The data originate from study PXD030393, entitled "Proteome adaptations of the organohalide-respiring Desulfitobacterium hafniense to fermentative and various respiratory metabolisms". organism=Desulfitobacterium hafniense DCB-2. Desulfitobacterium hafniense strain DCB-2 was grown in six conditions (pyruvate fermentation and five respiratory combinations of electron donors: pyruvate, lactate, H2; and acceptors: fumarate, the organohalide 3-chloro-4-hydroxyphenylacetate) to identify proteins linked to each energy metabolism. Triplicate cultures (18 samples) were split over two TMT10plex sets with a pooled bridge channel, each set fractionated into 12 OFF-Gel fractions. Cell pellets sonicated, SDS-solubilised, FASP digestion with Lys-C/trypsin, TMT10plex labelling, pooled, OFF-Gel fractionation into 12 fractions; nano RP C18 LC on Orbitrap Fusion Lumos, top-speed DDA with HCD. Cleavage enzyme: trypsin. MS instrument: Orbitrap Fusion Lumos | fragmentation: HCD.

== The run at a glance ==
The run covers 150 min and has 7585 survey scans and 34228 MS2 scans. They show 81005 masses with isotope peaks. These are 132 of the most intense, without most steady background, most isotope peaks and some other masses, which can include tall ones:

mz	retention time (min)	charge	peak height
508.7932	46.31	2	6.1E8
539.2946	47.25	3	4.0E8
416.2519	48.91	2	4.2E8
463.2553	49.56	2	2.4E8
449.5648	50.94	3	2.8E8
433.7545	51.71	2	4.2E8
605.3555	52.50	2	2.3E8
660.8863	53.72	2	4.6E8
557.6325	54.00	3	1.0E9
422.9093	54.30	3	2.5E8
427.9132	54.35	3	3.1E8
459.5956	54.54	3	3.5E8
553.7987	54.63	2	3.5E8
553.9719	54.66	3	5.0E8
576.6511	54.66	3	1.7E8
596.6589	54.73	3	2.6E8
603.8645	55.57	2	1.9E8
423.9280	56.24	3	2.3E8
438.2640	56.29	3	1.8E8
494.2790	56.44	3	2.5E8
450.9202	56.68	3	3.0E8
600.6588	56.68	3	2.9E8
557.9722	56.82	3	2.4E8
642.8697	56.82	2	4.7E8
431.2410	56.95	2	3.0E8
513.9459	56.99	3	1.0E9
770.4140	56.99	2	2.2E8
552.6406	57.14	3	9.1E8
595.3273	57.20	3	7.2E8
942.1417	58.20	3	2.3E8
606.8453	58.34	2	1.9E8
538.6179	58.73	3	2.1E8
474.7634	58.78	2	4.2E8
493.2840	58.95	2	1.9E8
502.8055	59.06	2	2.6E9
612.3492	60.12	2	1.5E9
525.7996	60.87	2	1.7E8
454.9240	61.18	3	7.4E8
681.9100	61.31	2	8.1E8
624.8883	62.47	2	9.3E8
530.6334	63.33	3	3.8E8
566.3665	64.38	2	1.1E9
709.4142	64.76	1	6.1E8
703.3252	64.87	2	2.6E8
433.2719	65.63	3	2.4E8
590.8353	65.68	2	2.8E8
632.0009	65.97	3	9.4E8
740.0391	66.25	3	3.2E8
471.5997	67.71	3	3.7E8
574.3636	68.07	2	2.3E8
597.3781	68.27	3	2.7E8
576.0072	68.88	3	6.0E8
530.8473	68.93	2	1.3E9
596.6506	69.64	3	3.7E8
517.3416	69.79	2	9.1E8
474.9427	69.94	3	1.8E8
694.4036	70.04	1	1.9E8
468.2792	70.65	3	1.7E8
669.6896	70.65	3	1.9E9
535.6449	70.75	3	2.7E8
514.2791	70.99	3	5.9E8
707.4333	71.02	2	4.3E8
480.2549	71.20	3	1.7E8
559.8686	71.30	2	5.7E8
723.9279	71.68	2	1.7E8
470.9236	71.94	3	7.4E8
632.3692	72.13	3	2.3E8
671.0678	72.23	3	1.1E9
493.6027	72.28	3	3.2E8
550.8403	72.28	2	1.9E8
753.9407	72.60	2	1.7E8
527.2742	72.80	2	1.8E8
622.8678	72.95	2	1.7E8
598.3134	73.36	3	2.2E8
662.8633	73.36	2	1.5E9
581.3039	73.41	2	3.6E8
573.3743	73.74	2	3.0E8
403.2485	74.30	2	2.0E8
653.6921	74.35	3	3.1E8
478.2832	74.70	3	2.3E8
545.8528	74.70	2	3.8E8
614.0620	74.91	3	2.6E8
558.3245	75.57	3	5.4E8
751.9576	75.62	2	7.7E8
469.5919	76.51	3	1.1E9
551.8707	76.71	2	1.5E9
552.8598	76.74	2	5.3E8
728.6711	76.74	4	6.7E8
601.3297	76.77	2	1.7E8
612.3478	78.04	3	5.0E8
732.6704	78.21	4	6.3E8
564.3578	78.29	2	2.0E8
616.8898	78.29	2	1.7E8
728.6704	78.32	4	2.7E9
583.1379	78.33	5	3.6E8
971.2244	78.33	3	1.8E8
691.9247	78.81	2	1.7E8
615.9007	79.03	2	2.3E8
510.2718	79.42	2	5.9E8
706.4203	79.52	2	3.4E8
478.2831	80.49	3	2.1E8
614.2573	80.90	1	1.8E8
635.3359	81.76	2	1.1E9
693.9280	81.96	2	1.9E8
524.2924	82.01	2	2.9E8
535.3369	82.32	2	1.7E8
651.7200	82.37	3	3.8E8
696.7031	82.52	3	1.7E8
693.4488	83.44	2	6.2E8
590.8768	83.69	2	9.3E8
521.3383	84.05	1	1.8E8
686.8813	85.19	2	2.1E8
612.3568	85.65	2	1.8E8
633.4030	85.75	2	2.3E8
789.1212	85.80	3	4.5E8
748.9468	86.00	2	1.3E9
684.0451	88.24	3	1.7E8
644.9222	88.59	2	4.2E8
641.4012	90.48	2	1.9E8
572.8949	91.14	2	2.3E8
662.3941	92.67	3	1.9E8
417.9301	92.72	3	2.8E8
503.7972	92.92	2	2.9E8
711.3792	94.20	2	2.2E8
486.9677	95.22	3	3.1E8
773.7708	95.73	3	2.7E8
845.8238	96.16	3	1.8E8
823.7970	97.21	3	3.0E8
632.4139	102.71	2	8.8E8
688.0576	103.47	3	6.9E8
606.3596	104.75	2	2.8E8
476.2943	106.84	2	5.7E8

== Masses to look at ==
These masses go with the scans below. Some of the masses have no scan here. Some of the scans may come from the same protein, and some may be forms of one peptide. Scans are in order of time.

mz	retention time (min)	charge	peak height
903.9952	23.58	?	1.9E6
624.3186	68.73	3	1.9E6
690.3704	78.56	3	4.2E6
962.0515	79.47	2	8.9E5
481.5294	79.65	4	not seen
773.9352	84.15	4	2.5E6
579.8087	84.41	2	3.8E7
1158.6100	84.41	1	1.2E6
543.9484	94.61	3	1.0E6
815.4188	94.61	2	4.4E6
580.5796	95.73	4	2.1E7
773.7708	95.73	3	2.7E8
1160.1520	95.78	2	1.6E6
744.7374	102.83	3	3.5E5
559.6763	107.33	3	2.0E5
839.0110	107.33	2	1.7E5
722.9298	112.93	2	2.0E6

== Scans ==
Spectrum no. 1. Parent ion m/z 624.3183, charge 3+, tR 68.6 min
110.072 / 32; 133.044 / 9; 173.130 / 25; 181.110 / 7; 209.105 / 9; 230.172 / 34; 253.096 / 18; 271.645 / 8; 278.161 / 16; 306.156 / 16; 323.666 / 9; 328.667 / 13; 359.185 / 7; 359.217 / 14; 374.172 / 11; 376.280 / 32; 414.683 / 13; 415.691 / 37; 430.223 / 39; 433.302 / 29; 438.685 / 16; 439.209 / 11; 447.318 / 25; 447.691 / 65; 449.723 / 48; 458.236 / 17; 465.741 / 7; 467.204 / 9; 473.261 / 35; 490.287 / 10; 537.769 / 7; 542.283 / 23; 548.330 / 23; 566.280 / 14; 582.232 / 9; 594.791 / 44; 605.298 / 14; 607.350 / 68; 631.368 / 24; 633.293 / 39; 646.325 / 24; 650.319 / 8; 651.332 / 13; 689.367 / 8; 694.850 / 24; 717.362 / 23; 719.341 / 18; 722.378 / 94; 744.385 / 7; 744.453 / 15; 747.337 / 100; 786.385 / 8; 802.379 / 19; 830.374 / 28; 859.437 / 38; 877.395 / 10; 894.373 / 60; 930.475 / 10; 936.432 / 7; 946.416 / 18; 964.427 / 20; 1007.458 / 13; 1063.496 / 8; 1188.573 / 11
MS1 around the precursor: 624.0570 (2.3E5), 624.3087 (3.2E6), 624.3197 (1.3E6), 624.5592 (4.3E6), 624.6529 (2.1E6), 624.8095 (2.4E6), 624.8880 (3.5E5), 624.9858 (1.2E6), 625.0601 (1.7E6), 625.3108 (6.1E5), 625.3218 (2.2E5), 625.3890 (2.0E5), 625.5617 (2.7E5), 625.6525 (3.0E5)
Peak labels:
376.28 y1
433.30 y2
548.33 y3
646.33 b4
717.36 b5
877.40 b6
964.43 b7
1063.50 b8
631.37 y4-CH4SO
744.45 y5-CH4SO
946.42 b7-H2O
689.37 a5
936.43 a7
133.04 Imm-C(cam)
230.17 whole tag
Putative IDs:
1) (tmt)-AQC(cam)GAC(cam)SVIM(ox)DGK(tmt) (0.90)
Likely also present: (tmt)-ENC(cam)NM(ox)IVSLGGGSAHDC(cam)AK(tmt) [z=4] - y2 447.32, b2 473.26, y3 607.35, b3 633.29, y4 722.38, b4 747.34, y5 859.44, b5 894.37, y6 930.48, b6 1007.46, y10 1188.57

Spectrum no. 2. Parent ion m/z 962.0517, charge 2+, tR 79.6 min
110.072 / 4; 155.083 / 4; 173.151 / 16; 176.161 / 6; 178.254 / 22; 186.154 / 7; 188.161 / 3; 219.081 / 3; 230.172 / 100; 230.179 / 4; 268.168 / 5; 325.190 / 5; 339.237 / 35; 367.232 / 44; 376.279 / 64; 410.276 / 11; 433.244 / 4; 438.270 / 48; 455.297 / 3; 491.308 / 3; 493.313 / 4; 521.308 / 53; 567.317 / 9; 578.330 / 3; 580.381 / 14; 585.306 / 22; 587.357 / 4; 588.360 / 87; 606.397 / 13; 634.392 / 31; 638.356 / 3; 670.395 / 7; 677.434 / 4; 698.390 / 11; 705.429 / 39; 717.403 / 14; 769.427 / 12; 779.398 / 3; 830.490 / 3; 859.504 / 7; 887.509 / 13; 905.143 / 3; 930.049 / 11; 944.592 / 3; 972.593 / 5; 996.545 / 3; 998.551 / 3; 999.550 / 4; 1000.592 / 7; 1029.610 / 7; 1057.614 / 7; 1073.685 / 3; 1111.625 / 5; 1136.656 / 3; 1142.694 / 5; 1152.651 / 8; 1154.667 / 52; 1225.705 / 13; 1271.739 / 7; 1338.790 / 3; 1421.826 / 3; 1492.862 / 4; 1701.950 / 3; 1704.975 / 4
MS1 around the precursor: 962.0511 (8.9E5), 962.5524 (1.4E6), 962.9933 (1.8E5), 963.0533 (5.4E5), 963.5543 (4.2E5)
Peak labels:
376.28 y1
491.31 y2
588.36 y3
717.40 y4
830.49 y5
887.51 y6
1000.59 y7
1057.61 y8
1154.67 y9
1225.71 y10
1338.79 y11
367.23 b1
438.27 b2
585.31 b3
698.39 b4
769.43 b5
1136.66 y9-H2O
1421.83 y12-CH4SO
1492.86 y13-CH4SO
521.31 b3-CH4SO
634.39 b4-CH4SO
705.43 b5-CH4SO
859.50 b7-CH4SO
972.59 b8-CH4SO
1029.61 b9-CH4SO
1142.69 b10-CH4SO
1271.74 b11-CH4SO
339.24 a1
410.28 a2
670.40 a4
930.05 p-CH4SO^2
155.08 internal-PG
219.08 internal-AM(ox)
268.17 internal-PGL
325.19 internal-PGLG
567.32 internal-PGLGLE
110.07 Imm-H
230.17 whole tag
Putative IDs:
1) (tmt)-HAM(ox)IAPGLGLEPDK(tmt) (0.99)

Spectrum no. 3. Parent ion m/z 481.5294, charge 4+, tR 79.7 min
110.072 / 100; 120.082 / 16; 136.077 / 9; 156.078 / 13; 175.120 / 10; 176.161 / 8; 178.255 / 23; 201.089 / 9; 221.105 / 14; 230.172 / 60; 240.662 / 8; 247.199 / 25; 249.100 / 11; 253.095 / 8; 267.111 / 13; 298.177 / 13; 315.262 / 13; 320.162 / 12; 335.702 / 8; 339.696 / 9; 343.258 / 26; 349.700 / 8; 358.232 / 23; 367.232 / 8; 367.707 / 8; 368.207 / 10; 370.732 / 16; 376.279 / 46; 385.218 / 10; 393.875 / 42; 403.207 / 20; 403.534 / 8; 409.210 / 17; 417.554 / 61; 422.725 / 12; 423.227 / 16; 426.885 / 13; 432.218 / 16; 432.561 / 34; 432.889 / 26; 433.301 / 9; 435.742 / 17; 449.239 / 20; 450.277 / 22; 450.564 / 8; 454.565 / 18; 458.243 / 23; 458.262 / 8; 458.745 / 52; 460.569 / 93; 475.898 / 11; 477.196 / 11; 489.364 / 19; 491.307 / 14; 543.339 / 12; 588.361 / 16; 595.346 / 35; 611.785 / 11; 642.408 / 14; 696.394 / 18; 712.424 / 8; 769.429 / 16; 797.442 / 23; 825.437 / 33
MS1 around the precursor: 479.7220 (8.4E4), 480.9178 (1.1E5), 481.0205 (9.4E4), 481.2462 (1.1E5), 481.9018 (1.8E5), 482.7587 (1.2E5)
Same neutral mass as scan 2, in a different charge state and at about the same time. The peaks in common include scan 2's b1, b5, y1, y2 and y3.
Peak labels:
376.28 y1
491.31 y2
588.36 y3
367.23 b1
349.70 b4^2
769.43 b5
385.22 b5^2
435.74 y6-NH3^2
110.07 Imm-H
230.17 whole tag
Putative IDs:
1) (tmt)-HAM(ox)IAPGLGLEPDK(tmt) (0.75)

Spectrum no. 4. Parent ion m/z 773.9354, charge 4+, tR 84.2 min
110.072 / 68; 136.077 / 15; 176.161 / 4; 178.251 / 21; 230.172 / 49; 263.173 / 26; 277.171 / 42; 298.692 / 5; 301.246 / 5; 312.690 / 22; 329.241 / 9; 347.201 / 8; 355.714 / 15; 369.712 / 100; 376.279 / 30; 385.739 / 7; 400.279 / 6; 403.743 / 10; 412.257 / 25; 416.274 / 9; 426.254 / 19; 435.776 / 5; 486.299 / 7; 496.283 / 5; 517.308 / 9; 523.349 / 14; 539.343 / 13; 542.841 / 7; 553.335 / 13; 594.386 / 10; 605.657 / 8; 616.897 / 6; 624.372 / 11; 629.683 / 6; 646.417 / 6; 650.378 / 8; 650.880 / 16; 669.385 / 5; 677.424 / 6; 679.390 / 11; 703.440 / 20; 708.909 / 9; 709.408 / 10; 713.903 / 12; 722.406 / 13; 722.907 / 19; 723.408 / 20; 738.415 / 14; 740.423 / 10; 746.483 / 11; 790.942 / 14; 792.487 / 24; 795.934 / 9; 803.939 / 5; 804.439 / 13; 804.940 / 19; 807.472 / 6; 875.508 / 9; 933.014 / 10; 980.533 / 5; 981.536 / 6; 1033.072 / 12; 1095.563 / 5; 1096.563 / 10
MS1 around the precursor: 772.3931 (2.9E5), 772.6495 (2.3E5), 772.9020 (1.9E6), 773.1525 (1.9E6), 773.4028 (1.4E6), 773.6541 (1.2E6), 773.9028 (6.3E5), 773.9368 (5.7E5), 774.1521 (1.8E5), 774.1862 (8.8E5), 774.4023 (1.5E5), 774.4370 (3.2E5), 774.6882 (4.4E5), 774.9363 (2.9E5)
Peak labels:
376.28 y1
539.34 y2
792.49 y5
329.24 b1
416.27 b2
553.34 b3
277.17 b3^2
624.37 b4
312.69 b4^2
738.42 b5
369.71 b5^2
426.25 b6^2
677.42 y4-H2O
740.42 y9-NH3^2
804.94 y10-NH3^2
517.31 b8-H2O^2
301.25 a1
412.26 internal-ANIL
110.07 Imm-H
136.08 Imm-Y
230.17 whole tag
Putative IDs:
1) (tmt)-VSHANILSIDTSEAEK(tmt)M(ox)PGVYK(tmt) (0.90)

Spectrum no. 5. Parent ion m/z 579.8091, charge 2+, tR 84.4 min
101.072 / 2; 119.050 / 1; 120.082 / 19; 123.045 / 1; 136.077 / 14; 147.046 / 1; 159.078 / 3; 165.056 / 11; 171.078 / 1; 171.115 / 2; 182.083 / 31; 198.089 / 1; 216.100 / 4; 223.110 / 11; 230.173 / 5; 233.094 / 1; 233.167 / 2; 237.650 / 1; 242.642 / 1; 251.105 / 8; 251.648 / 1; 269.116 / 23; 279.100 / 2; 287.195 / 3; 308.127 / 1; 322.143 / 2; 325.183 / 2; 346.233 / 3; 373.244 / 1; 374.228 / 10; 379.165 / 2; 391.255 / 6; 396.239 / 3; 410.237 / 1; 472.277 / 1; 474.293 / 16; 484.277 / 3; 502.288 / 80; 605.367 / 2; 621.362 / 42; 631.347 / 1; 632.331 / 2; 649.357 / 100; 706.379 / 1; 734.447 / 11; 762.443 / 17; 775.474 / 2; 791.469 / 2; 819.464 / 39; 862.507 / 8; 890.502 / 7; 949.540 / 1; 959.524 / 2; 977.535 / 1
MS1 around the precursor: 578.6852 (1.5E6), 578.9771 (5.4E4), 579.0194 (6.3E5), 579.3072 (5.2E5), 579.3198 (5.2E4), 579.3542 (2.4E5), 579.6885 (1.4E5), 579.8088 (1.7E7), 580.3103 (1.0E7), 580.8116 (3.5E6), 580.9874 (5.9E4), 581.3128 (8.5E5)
Peak labels:
182.08 y1
269.12 y2
287.20 b1
374.23 b2
502.29 b3
649.36 b4
762.44 b5
819.46 b6
890.50 b7
977.54 b8
251.11 y2-H2O
322.14 y3-H2O
379.17 y4-H2O
484.28 b3-H2O
631.35 b4-H2O
632.33 b4-NH3
959.52 b8-H2O
346.23 a2
474.29 a3
621.36 a4
734.45 a5
791.47 a6
862.51 a7
949.54 a8
159.08 internal-AS
171.12 internal-IG
198.09 internal-SQ-H2O
216.10 internal-SQ
101.07 Imm-Q
120.08 Imm-F
136.08 Imm-Y
230.17 whole tag
Putative IDs:
1) (tmt)-GSQFIGASY (0.99)

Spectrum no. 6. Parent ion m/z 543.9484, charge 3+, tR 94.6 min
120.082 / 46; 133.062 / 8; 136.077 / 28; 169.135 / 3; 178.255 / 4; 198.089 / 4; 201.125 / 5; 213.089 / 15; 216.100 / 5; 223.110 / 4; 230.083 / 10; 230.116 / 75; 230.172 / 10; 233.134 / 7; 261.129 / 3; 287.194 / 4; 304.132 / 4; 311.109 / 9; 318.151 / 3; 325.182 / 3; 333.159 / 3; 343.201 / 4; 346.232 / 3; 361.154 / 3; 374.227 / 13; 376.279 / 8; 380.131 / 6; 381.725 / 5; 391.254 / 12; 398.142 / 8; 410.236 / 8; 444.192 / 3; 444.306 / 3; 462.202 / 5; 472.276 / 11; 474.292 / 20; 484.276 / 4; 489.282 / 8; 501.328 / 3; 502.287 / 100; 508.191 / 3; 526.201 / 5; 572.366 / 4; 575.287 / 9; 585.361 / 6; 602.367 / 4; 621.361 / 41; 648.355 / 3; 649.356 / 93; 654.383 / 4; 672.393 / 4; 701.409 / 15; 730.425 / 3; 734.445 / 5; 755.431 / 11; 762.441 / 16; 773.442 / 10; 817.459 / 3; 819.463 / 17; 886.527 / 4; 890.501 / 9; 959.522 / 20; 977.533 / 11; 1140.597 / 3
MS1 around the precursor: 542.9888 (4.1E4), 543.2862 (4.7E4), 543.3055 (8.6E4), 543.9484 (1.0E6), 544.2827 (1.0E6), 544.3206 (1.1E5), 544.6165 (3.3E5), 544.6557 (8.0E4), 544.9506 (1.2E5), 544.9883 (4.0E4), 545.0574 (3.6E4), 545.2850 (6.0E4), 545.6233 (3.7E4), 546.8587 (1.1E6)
Against scan 5, the neutral mass is about 471.22 Da heavier. Recurring here: that scan's b1, b2, b3, b4, b5, b6, b7 and b8.
Peak labels:
133.06 y1
230.12 y2
343.20 y3
287.19 b1
374.23 b2
502.29 b3
649.36 b4
762.44 b5
819.46 b6
890.50 b7
977.53 b8
1140.60 b9
213.09 y2-NH3
484.28 b3-H2O
959.52 b8-H2O
346.23 a2
474.29 a3
621.36 a4
734.45 a5
198.09 internal-SQ-H2O
216.10 internal-SQ
233.13 internal-M(ox)I-CO
261.13 internal-M(ox)I
311.11 internal-YM(ox)
380.13 internal-SYM(ox)-H2O
398.14 internal-SYM(ox)
120.08 Imm-F
136.08 Imm-Y
230.17 whole tag
Putative IDs:
1) (tmt)-GSQFIGASYM(ox)IPN (0.99)

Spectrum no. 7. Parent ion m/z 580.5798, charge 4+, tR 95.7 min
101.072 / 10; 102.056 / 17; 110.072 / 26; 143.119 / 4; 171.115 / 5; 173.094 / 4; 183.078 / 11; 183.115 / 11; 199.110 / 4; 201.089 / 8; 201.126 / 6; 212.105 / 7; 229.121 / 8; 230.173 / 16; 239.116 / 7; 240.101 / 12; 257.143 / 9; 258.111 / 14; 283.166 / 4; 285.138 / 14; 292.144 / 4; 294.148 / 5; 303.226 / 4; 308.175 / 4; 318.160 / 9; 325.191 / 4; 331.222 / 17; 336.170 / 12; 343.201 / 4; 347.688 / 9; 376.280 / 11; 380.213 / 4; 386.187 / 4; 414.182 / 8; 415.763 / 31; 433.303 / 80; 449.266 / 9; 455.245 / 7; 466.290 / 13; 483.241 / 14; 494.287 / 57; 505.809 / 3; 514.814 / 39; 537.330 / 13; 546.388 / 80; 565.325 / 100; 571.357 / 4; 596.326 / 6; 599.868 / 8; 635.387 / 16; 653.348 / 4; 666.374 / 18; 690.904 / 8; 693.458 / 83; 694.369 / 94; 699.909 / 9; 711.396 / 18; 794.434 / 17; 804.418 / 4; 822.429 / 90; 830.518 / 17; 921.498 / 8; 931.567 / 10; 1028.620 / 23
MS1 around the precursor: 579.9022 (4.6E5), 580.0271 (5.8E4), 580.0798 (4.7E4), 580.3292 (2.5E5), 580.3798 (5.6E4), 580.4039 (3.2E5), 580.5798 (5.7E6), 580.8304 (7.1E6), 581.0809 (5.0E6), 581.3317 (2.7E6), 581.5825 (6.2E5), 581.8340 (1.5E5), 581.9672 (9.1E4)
Peak labels:
376.28 y1
433.30 y2
546.39 y3
693.46 y4
830.52 y5
415.76 y5^2
931.57 y6
466.29 y6^2
1028.62 y7
514.81 y7^2
571.36 y8^2
599.87 y9^2
635.39 y10^2
699.91 y11^2
331.22 b1
494.29 b2
565.33 b3
694.37 b4
822.43 b5
921.50 b6
505.81 y7-H2O^2
690.90 y11-H2O^2
804.42 b5-H2O
303.23 a1
537.33 a3
666.37 a4
794.43 a5
143.12 internal-GL-CO
171.12 internal-GL
173.09 internal-AE-CO
183.08 internal-AE-H2O
199.11 internal-PT
201.09 internal-AE
201.13 internal-VE-CO
229.12 internal-VE
239.12 internal-TH
240.10 internal-EQ-H2O
257.14 internal-HF-CO
258.11 internal-EQ
285.14 internal-HF
318.16 internal-PTH-H2O
336.17 internal-PTH
386.19 internal-THF
455.25 internal-HFIG
483.24 internal-PTHF
596.33 internal-PTHFI
653.35 internal-PTHFIG
101.07 Imm-Q
102.06 Imm-E
110.07 Imm-H
230.17 whole tag
Putative IDs:
1) (tmt)-TYAEQVEAGLPTHFIGK(tmt) (0.99)

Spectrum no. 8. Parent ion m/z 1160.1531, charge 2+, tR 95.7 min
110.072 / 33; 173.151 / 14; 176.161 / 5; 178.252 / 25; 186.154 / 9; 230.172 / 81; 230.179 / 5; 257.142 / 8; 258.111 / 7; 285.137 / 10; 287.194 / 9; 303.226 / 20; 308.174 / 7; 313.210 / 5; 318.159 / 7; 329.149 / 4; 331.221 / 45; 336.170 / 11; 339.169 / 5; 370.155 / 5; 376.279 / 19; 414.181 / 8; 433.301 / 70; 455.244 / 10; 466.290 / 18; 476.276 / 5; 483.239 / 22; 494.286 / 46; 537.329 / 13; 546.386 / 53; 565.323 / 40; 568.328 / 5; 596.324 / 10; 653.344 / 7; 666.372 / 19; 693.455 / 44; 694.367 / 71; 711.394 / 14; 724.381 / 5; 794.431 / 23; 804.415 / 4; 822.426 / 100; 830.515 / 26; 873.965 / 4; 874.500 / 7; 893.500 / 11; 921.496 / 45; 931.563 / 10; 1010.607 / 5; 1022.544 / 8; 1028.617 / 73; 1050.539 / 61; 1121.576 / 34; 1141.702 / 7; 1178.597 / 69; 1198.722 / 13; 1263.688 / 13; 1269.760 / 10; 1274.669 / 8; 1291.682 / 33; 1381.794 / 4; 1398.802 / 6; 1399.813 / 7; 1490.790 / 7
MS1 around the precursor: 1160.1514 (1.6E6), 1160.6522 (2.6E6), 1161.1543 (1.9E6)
Same neutral mass as scan 7, in a different charge state and at about the same time. Shared peaks include that scan's b6, y1, y2, y3, y4, y5, y6 and y7.
Peak labels:
376.28 y1
433.30 y2
546.39 y3
693.46 y4
830.52 y5
931.56 y6
1028.62 y7
1141.70 y8
1198.72 y9
1269.76 y10
1398.80 y11
331.22 b1
494.29 b2
565.32 b3
694.37 b4
822.43 b5
921.50 b6
1050.54 b7
1121.58 b8
1178.60 b9
1291.68 b10
1010.61 y7-H2O
476.28 b2-H2O
804.42 b5-H2O
303.23 a1
466.29 a2
537.33 a3
666.37 a4
794.43 a5
893.50 a6
1022.54 a7
1263.69 a10
257.14 internal-HF-CO
258.11 internal-EQ
285.14 internal-HF
318.16 internal-PTH-H2O
329.15 internal-AEQ
336.17 internal-PTH
455.24 internal-HFIG
483.24 internal-PTHF
596.32 internal-PTHFI
653.34 internal-PTHFIG
110.07 Imm-H
230.17 whole tag
1399.81 y11 M+1
Putative IDs:
1) (tmt)-TYAEQVEAGLPTHFIGK(tmt) (0.99)

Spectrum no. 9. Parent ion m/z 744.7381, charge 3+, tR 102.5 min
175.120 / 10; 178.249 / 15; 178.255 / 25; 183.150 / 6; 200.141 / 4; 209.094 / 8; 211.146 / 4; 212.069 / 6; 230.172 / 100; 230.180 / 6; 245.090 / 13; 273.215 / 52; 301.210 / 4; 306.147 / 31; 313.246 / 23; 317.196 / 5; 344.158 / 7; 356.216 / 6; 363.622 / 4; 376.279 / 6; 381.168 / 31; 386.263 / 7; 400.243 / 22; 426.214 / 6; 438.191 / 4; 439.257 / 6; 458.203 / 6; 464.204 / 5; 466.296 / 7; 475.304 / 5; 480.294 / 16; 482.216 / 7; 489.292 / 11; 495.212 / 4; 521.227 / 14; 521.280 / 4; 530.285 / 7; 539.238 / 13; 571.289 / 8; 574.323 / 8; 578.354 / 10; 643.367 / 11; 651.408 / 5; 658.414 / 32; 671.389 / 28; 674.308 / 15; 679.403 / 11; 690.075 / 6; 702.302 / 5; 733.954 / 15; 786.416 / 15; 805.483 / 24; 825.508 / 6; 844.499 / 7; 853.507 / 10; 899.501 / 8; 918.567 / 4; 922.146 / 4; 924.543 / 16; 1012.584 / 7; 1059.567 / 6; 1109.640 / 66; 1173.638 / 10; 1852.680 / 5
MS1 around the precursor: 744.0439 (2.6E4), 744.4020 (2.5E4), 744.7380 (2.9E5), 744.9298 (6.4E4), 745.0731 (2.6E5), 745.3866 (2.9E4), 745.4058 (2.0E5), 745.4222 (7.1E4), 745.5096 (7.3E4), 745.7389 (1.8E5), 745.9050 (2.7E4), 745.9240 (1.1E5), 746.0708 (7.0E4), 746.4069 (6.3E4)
Peak labels:
175.12 y1
317.20 y3
1173.64 y11
381.17 b1
482.22 b2
539.24 b3
702.30 b4
1059.57 b5
530.29 b5^2
671.39 y7-CH4SO
786.42 y8-CH4SO
899.50 y9-CH4SO
1012.58 y10-CH4SO
1109.64 y11-CH4SO
464.20 b2-H2O
521.23 b3-H2O
521.28 b5-H2O^2
674.31 a4
230.17 whole tag
Putative IDs:
1) (tmt)-C(triox)TGYK(tmt)PLIDAVM(ox)TAAR (0.35)

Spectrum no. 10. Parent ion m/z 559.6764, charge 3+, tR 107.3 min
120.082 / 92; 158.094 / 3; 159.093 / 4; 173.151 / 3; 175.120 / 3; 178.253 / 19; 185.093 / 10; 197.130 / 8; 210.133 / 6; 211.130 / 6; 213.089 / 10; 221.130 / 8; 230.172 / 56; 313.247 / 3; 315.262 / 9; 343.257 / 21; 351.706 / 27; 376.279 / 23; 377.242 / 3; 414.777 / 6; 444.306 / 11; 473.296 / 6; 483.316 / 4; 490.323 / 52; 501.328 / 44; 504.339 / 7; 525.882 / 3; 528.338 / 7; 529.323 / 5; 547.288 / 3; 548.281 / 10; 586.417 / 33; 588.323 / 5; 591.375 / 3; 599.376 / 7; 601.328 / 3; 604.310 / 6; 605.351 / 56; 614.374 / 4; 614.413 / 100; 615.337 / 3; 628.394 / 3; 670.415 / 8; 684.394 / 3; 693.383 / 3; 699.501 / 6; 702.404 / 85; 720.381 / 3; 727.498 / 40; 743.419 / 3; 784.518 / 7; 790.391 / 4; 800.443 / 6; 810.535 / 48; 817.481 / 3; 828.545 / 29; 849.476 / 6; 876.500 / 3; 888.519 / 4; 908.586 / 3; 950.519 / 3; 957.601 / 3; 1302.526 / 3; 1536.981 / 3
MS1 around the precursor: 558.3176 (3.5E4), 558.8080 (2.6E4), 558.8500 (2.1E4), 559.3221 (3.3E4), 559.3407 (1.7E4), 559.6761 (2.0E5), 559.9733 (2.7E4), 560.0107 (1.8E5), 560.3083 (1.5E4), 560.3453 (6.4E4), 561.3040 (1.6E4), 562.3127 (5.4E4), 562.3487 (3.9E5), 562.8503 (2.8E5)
Peak labels:
376.28 y1
490.32 y2
605.35 y3
702.40 y4
351.71 y4^2
849.48 y5
950.52 y6
343.26 b1
444.31 b2
501.33 b3
614.41 b4
727.50 b5
828.55 b6
473.30 y2-NH3
588.32 y3-NH3
684.39 y4-H2O
483.32 b3-H2O
810.54 b6-H2O
957.60 b7-H2O
315.26 a1
586.42 a4
699.50 a5
185.09 internal-PN(deam)-CO
213.09 internal-PN(deam)
120.08 Imm-F
230.17 whole tag
Putative IDs:
1) (tmt)-ITGLITFPN(deam)NK(tmt) (0.99)

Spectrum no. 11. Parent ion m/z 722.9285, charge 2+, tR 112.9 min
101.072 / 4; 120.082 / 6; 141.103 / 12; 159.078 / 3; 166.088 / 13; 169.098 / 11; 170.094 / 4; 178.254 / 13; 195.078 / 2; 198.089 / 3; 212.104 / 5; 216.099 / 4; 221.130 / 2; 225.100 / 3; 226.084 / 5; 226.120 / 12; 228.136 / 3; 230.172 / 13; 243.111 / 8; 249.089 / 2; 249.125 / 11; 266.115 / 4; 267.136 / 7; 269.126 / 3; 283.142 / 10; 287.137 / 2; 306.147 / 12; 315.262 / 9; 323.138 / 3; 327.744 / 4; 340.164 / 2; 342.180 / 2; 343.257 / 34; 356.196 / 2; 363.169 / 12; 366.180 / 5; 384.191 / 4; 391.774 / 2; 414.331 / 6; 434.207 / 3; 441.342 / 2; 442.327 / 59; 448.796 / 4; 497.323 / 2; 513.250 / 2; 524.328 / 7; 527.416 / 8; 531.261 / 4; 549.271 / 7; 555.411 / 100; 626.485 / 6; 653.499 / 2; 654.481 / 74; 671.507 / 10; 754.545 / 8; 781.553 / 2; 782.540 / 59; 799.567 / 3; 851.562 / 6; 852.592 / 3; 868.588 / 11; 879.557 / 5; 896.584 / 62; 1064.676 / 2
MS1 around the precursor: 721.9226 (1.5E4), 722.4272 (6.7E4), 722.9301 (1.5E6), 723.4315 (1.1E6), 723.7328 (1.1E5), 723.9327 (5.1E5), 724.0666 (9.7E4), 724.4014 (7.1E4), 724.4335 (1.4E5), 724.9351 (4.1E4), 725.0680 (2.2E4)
Peak labels:
166.09 y1
267.14 y2
549.27 y6
343.26 b1
442.33 b2
555.41 b3
654.48 b4
782.54 b5
896.58 b6
1064.68 b8
249.13 y2-H2O
306.15 y3-H2O
363.17 y4-H2O
434.21 y5-H2O
531.26 y6-H2O
879.56 b6-NH3
315.26 a1
414.33 a2
527.42 a3
626.49 a4
754.55 a5
868.59 a6
141.10 internal-PA-CO
159.08 internal-GT
169.10 internal-PA
198.09 internal-GGT-H2O
212.10 internal-NP
216.10 internal-GGT
226.12 internal-PAG
228.14 internal-VQ
243.11 internal-QN
283.14 internal-NPA
287.14 internal-AGGT
340.16 internal-QNP
342.18 internal-VQN
384.19 internal-PAGGT
101.07 Imm-Q
120.08 Imm-F
230.17 whole tag
Putative IDs:
1) (tmt)-LVLVQNPAGGTF (0.99)

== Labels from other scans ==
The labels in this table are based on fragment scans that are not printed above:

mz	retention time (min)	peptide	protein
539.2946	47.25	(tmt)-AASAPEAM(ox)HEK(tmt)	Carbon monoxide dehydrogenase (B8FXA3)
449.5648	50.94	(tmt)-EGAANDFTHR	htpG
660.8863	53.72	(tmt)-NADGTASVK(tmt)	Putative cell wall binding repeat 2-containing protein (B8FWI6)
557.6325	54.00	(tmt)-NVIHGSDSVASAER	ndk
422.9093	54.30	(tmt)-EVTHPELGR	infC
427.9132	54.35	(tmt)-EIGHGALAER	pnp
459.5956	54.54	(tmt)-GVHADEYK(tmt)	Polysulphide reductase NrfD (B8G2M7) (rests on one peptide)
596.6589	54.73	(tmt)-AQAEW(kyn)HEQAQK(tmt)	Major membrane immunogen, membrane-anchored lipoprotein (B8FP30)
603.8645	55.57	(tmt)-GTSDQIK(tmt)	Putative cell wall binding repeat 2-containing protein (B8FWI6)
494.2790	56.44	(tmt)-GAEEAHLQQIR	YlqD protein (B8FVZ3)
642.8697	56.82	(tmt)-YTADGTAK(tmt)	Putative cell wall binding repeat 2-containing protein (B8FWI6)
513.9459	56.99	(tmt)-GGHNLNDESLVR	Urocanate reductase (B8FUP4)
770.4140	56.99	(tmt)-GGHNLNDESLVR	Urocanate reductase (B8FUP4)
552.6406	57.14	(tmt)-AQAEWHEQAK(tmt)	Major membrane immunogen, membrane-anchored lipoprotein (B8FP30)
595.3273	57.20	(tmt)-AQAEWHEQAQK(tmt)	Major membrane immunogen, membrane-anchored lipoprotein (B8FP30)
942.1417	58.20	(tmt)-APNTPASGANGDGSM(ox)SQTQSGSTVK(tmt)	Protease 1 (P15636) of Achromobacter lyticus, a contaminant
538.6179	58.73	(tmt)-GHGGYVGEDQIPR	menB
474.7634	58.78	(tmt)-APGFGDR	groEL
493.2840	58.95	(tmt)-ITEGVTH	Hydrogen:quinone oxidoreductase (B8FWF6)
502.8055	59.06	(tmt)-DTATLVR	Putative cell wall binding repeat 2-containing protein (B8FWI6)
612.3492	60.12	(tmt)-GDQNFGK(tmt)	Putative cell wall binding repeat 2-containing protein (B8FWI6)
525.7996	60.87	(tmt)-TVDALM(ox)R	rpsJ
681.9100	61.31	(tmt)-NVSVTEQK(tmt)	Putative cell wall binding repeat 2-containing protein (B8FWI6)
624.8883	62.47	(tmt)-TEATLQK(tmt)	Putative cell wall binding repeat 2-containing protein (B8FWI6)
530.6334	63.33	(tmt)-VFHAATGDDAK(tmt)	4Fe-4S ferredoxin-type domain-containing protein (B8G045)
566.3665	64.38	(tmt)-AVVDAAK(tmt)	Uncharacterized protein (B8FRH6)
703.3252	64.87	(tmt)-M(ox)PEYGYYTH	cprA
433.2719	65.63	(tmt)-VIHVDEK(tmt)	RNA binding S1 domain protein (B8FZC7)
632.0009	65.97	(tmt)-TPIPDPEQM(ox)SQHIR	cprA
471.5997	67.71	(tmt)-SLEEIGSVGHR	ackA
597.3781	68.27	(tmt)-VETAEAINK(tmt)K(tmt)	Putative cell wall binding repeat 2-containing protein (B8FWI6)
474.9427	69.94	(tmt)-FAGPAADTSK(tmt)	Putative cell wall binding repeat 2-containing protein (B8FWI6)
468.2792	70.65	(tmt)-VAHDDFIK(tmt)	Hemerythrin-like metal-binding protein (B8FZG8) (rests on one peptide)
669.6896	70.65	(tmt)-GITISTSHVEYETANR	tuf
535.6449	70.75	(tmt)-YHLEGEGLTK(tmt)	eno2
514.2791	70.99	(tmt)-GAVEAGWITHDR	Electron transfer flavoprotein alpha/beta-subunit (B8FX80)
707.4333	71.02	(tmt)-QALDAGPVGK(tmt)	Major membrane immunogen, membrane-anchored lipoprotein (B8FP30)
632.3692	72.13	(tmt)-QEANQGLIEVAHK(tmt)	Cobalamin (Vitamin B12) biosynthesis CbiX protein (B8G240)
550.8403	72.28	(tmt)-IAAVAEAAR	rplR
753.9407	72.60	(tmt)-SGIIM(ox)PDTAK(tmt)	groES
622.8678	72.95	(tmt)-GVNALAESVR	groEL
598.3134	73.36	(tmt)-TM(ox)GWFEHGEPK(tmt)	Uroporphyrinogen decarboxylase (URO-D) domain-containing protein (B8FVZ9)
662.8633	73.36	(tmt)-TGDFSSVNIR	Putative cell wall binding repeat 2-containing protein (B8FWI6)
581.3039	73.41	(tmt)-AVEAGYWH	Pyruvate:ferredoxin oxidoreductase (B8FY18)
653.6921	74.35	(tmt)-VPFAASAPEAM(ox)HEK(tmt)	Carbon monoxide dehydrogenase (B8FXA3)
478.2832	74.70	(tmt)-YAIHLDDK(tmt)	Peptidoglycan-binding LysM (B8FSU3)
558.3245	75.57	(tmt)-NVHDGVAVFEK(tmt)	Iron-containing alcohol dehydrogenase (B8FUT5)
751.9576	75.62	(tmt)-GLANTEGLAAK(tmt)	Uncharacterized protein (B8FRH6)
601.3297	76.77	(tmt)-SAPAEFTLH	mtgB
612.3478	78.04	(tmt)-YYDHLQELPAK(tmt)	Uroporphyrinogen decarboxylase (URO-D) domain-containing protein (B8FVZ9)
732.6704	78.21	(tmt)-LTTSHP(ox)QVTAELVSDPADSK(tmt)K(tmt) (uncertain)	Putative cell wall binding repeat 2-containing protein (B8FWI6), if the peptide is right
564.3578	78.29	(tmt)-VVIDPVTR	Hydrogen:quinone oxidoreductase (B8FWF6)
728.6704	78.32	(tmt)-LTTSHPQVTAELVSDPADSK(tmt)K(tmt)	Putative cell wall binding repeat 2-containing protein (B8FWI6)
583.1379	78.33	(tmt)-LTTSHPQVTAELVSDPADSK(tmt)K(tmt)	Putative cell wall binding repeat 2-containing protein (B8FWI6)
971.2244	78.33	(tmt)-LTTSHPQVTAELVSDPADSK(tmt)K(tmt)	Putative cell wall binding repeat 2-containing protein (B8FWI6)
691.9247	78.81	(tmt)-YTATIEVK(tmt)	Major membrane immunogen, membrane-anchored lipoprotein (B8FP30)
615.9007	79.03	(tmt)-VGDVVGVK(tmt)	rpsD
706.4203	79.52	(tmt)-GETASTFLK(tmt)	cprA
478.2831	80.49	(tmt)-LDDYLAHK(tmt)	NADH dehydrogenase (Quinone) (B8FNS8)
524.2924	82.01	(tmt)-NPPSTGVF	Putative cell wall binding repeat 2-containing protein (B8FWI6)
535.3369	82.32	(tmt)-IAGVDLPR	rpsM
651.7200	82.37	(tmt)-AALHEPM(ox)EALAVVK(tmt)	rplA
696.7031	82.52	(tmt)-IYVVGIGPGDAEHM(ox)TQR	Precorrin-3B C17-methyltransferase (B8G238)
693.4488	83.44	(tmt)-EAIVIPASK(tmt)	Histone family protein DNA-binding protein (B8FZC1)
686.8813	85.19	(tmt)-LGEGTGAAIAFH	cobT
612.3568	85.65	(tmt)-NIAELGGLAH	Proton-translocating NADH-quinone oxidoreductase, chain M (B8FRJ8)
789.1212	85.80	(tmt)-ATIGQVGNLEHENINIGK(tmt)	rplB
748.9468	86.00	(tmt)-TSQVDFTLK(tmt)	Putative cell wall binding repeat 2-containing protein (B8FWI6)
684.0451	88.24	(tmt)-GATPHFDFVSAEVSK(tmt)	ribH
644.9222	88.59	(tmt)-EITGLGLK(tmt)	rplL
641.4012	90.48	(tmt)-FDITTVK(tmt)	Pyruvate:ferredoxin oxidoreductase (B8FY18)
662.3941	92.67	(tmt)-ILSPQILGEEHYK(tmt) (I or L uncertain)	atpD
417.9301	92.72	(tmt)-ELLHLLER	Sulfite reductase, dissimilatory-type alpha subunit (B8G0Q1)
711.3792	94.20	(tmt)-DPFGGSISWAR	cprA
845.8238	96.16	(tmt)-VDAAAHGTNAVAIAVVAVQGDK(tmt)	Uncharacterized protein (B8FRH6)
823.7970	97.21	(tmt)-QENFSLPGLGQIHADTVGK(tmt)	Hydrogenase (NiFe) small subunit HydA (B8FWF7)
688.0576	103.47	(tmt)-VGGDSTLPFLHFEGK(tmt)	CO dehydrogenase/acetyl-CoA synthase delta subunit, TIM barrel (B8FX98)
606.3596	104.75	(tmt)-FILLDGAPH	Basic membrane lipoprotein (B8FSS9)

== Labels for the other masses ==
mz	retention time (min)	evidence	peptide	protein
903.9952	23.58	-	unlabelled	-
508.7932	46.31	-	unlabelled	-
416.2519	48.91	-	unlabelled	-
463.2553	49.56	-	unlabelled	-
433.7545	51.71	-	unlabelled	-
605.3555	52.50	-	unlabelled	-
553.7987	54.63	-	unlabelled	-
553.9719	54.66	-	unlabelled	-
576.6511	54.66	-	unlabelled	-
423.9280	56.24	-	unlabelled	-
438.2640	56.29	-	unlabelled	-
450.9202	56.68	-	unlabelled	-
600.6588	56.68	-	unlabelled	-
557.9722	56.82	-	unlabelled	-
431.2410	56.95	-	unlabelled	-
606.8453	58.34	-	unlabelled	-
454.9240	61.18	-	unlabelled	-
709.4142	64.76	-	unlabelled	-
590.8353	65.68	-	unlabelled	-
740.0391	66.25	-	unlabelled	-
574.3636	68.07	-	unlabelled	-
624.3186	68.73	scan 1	(tmt)-AQC(cam)GAC(cam)SVIM(ox)DGK(tmt)	Aldehyde oxidase and xanthine dehydrogenase molybdopterin binding (B8G1B6)
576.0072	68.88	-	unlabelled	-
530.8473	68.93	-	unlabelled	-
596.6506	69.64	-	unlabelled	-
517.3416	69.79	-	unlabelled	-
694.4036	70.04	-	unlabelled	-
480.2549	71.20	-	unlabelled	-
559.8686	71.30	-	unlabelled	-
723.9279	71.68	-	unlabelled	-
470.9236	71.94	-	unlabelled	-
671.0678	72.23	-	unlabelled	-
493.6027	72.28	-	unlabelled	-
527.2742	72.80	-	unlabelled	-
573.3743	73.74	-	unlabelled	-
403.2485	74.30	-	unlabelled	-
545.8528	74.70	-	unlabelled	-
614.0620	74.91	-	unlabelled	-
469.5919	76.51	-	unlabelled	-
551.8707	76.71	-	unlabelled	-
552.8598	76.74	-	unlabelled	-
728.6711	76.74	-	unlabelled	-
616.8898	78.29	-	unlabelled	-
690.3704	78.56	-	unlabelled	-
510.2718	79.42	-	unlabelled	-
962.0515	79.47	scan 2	(tmt)-HAM(ox)IAPGLGLEPDK(tmt)	Aldehyde oxidase and xanthine dehydrogenase molybdopterin binding (B8G1B6)
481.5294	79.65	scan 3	(tmt)-HAM(ox)IAPGLGLEPDK(tmt) (uncertain)	Aldehyde oxidase and xanthine dehydrogenase molybdopterin binding (B8G1B6), if the peptide is right
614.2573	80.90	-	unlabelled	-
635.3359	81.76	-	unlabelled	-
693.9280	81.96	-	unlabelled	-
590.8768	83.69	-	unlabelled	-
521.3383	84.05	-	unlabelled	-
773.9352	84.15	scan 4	(tmt)-VSHANILSIDTSEAEK(tmt)M(ox)PGVYK(tmt)	Aldehyde oxidase and xanthine dehydrogenase molybdopterin binding (B8G1B6)
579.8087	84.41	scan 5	(tmt)-GSQFIGASY	Aldehyde oxidase and xanthine dehydrogenase molybdopterin binding (B8G1B6)
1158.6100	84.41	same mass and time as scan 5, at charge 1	(tmt)-GSQFIGASY	Aldehyde oxidase and xanthine dehydrogenase molybdopterin binding (B8G1B6)
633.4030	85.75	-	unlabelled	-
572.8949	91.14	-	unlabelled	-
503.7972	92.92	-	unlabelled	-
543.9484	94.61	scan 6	(tmt)-GSQFIGASYM(ox)IPN	Aldehyde oxidase and xanthine dehydrogenase molybdopterin binding (B8G1B6)
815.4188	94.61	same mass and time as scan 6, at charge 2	(tmt)-GSQFIGASYM(ox)IPN	Aldehyde oxidase and xanthine dehydrogenase molybdopterin binding (B8G1B6)
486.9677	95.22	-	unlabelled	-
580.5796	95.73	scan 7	(tmt)-TYAEQVEAGLPTHFIGK(tmt)	Aldehyde oxidase and xanthine dehydrogenase molybdopterin binding (B8G1B6)
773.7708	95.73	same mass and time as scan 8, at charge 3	(tmt)-TYAEQVEAGLPTHFIGK(tmt)	Aldehyde oxidase and xanthine dehydrogenase molybdopterin binding (B8G1B6)
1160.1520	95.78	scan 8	(tmt)-TYAEQVEAGLPTHFIGK(tmt)	Aldehyde oxidase and xanthine dehydrogenase molybdopterin binding (B8G1B6)
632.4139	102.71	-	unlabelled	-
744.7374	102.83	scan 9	(tmt)-C(triox)TGYK(tmt)PLIDAVM(ox)TAAR (only a guess)	Aldehyde oxidase and xanthine dehydrogenase molybdopterin binding (B8G1B6), if the peptide is right
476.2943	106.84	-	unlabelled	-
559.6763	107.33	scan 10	(tmt)-ITGLITFPN(deam)NK(tmt)	Aldehyde oxidase and xanthine dehydrogenase molybdopterin binding (B8G1B6)
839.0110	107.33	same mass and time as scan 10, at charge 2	(tmt)-ITGLITFPN(deam)NK(tmt)	Aldehyde oxidase and xanthine dehydrogenase molybdopterin binding (B8G1B6)
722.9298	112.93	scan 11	(tmt)-LVLVQNPAGGTF	Aldehyde oxidase and xanthine dehydrogenase molybdopterin binding (B8G1B6)

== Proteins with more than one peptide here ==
- Scans 1, 2, 4, 5, 6, 7, 8, 10 and 11: 8 peptides of Aldehyde oxidase and xanthine dehydrogenase molybdopterin binding (Dhaf_3146, B8G1B6). These scans cover residues 43-55, 217-238, 251-261, 397-422, 503-515 and 728-744 of its 910 residues. Scans 3 and 9 may belong here too.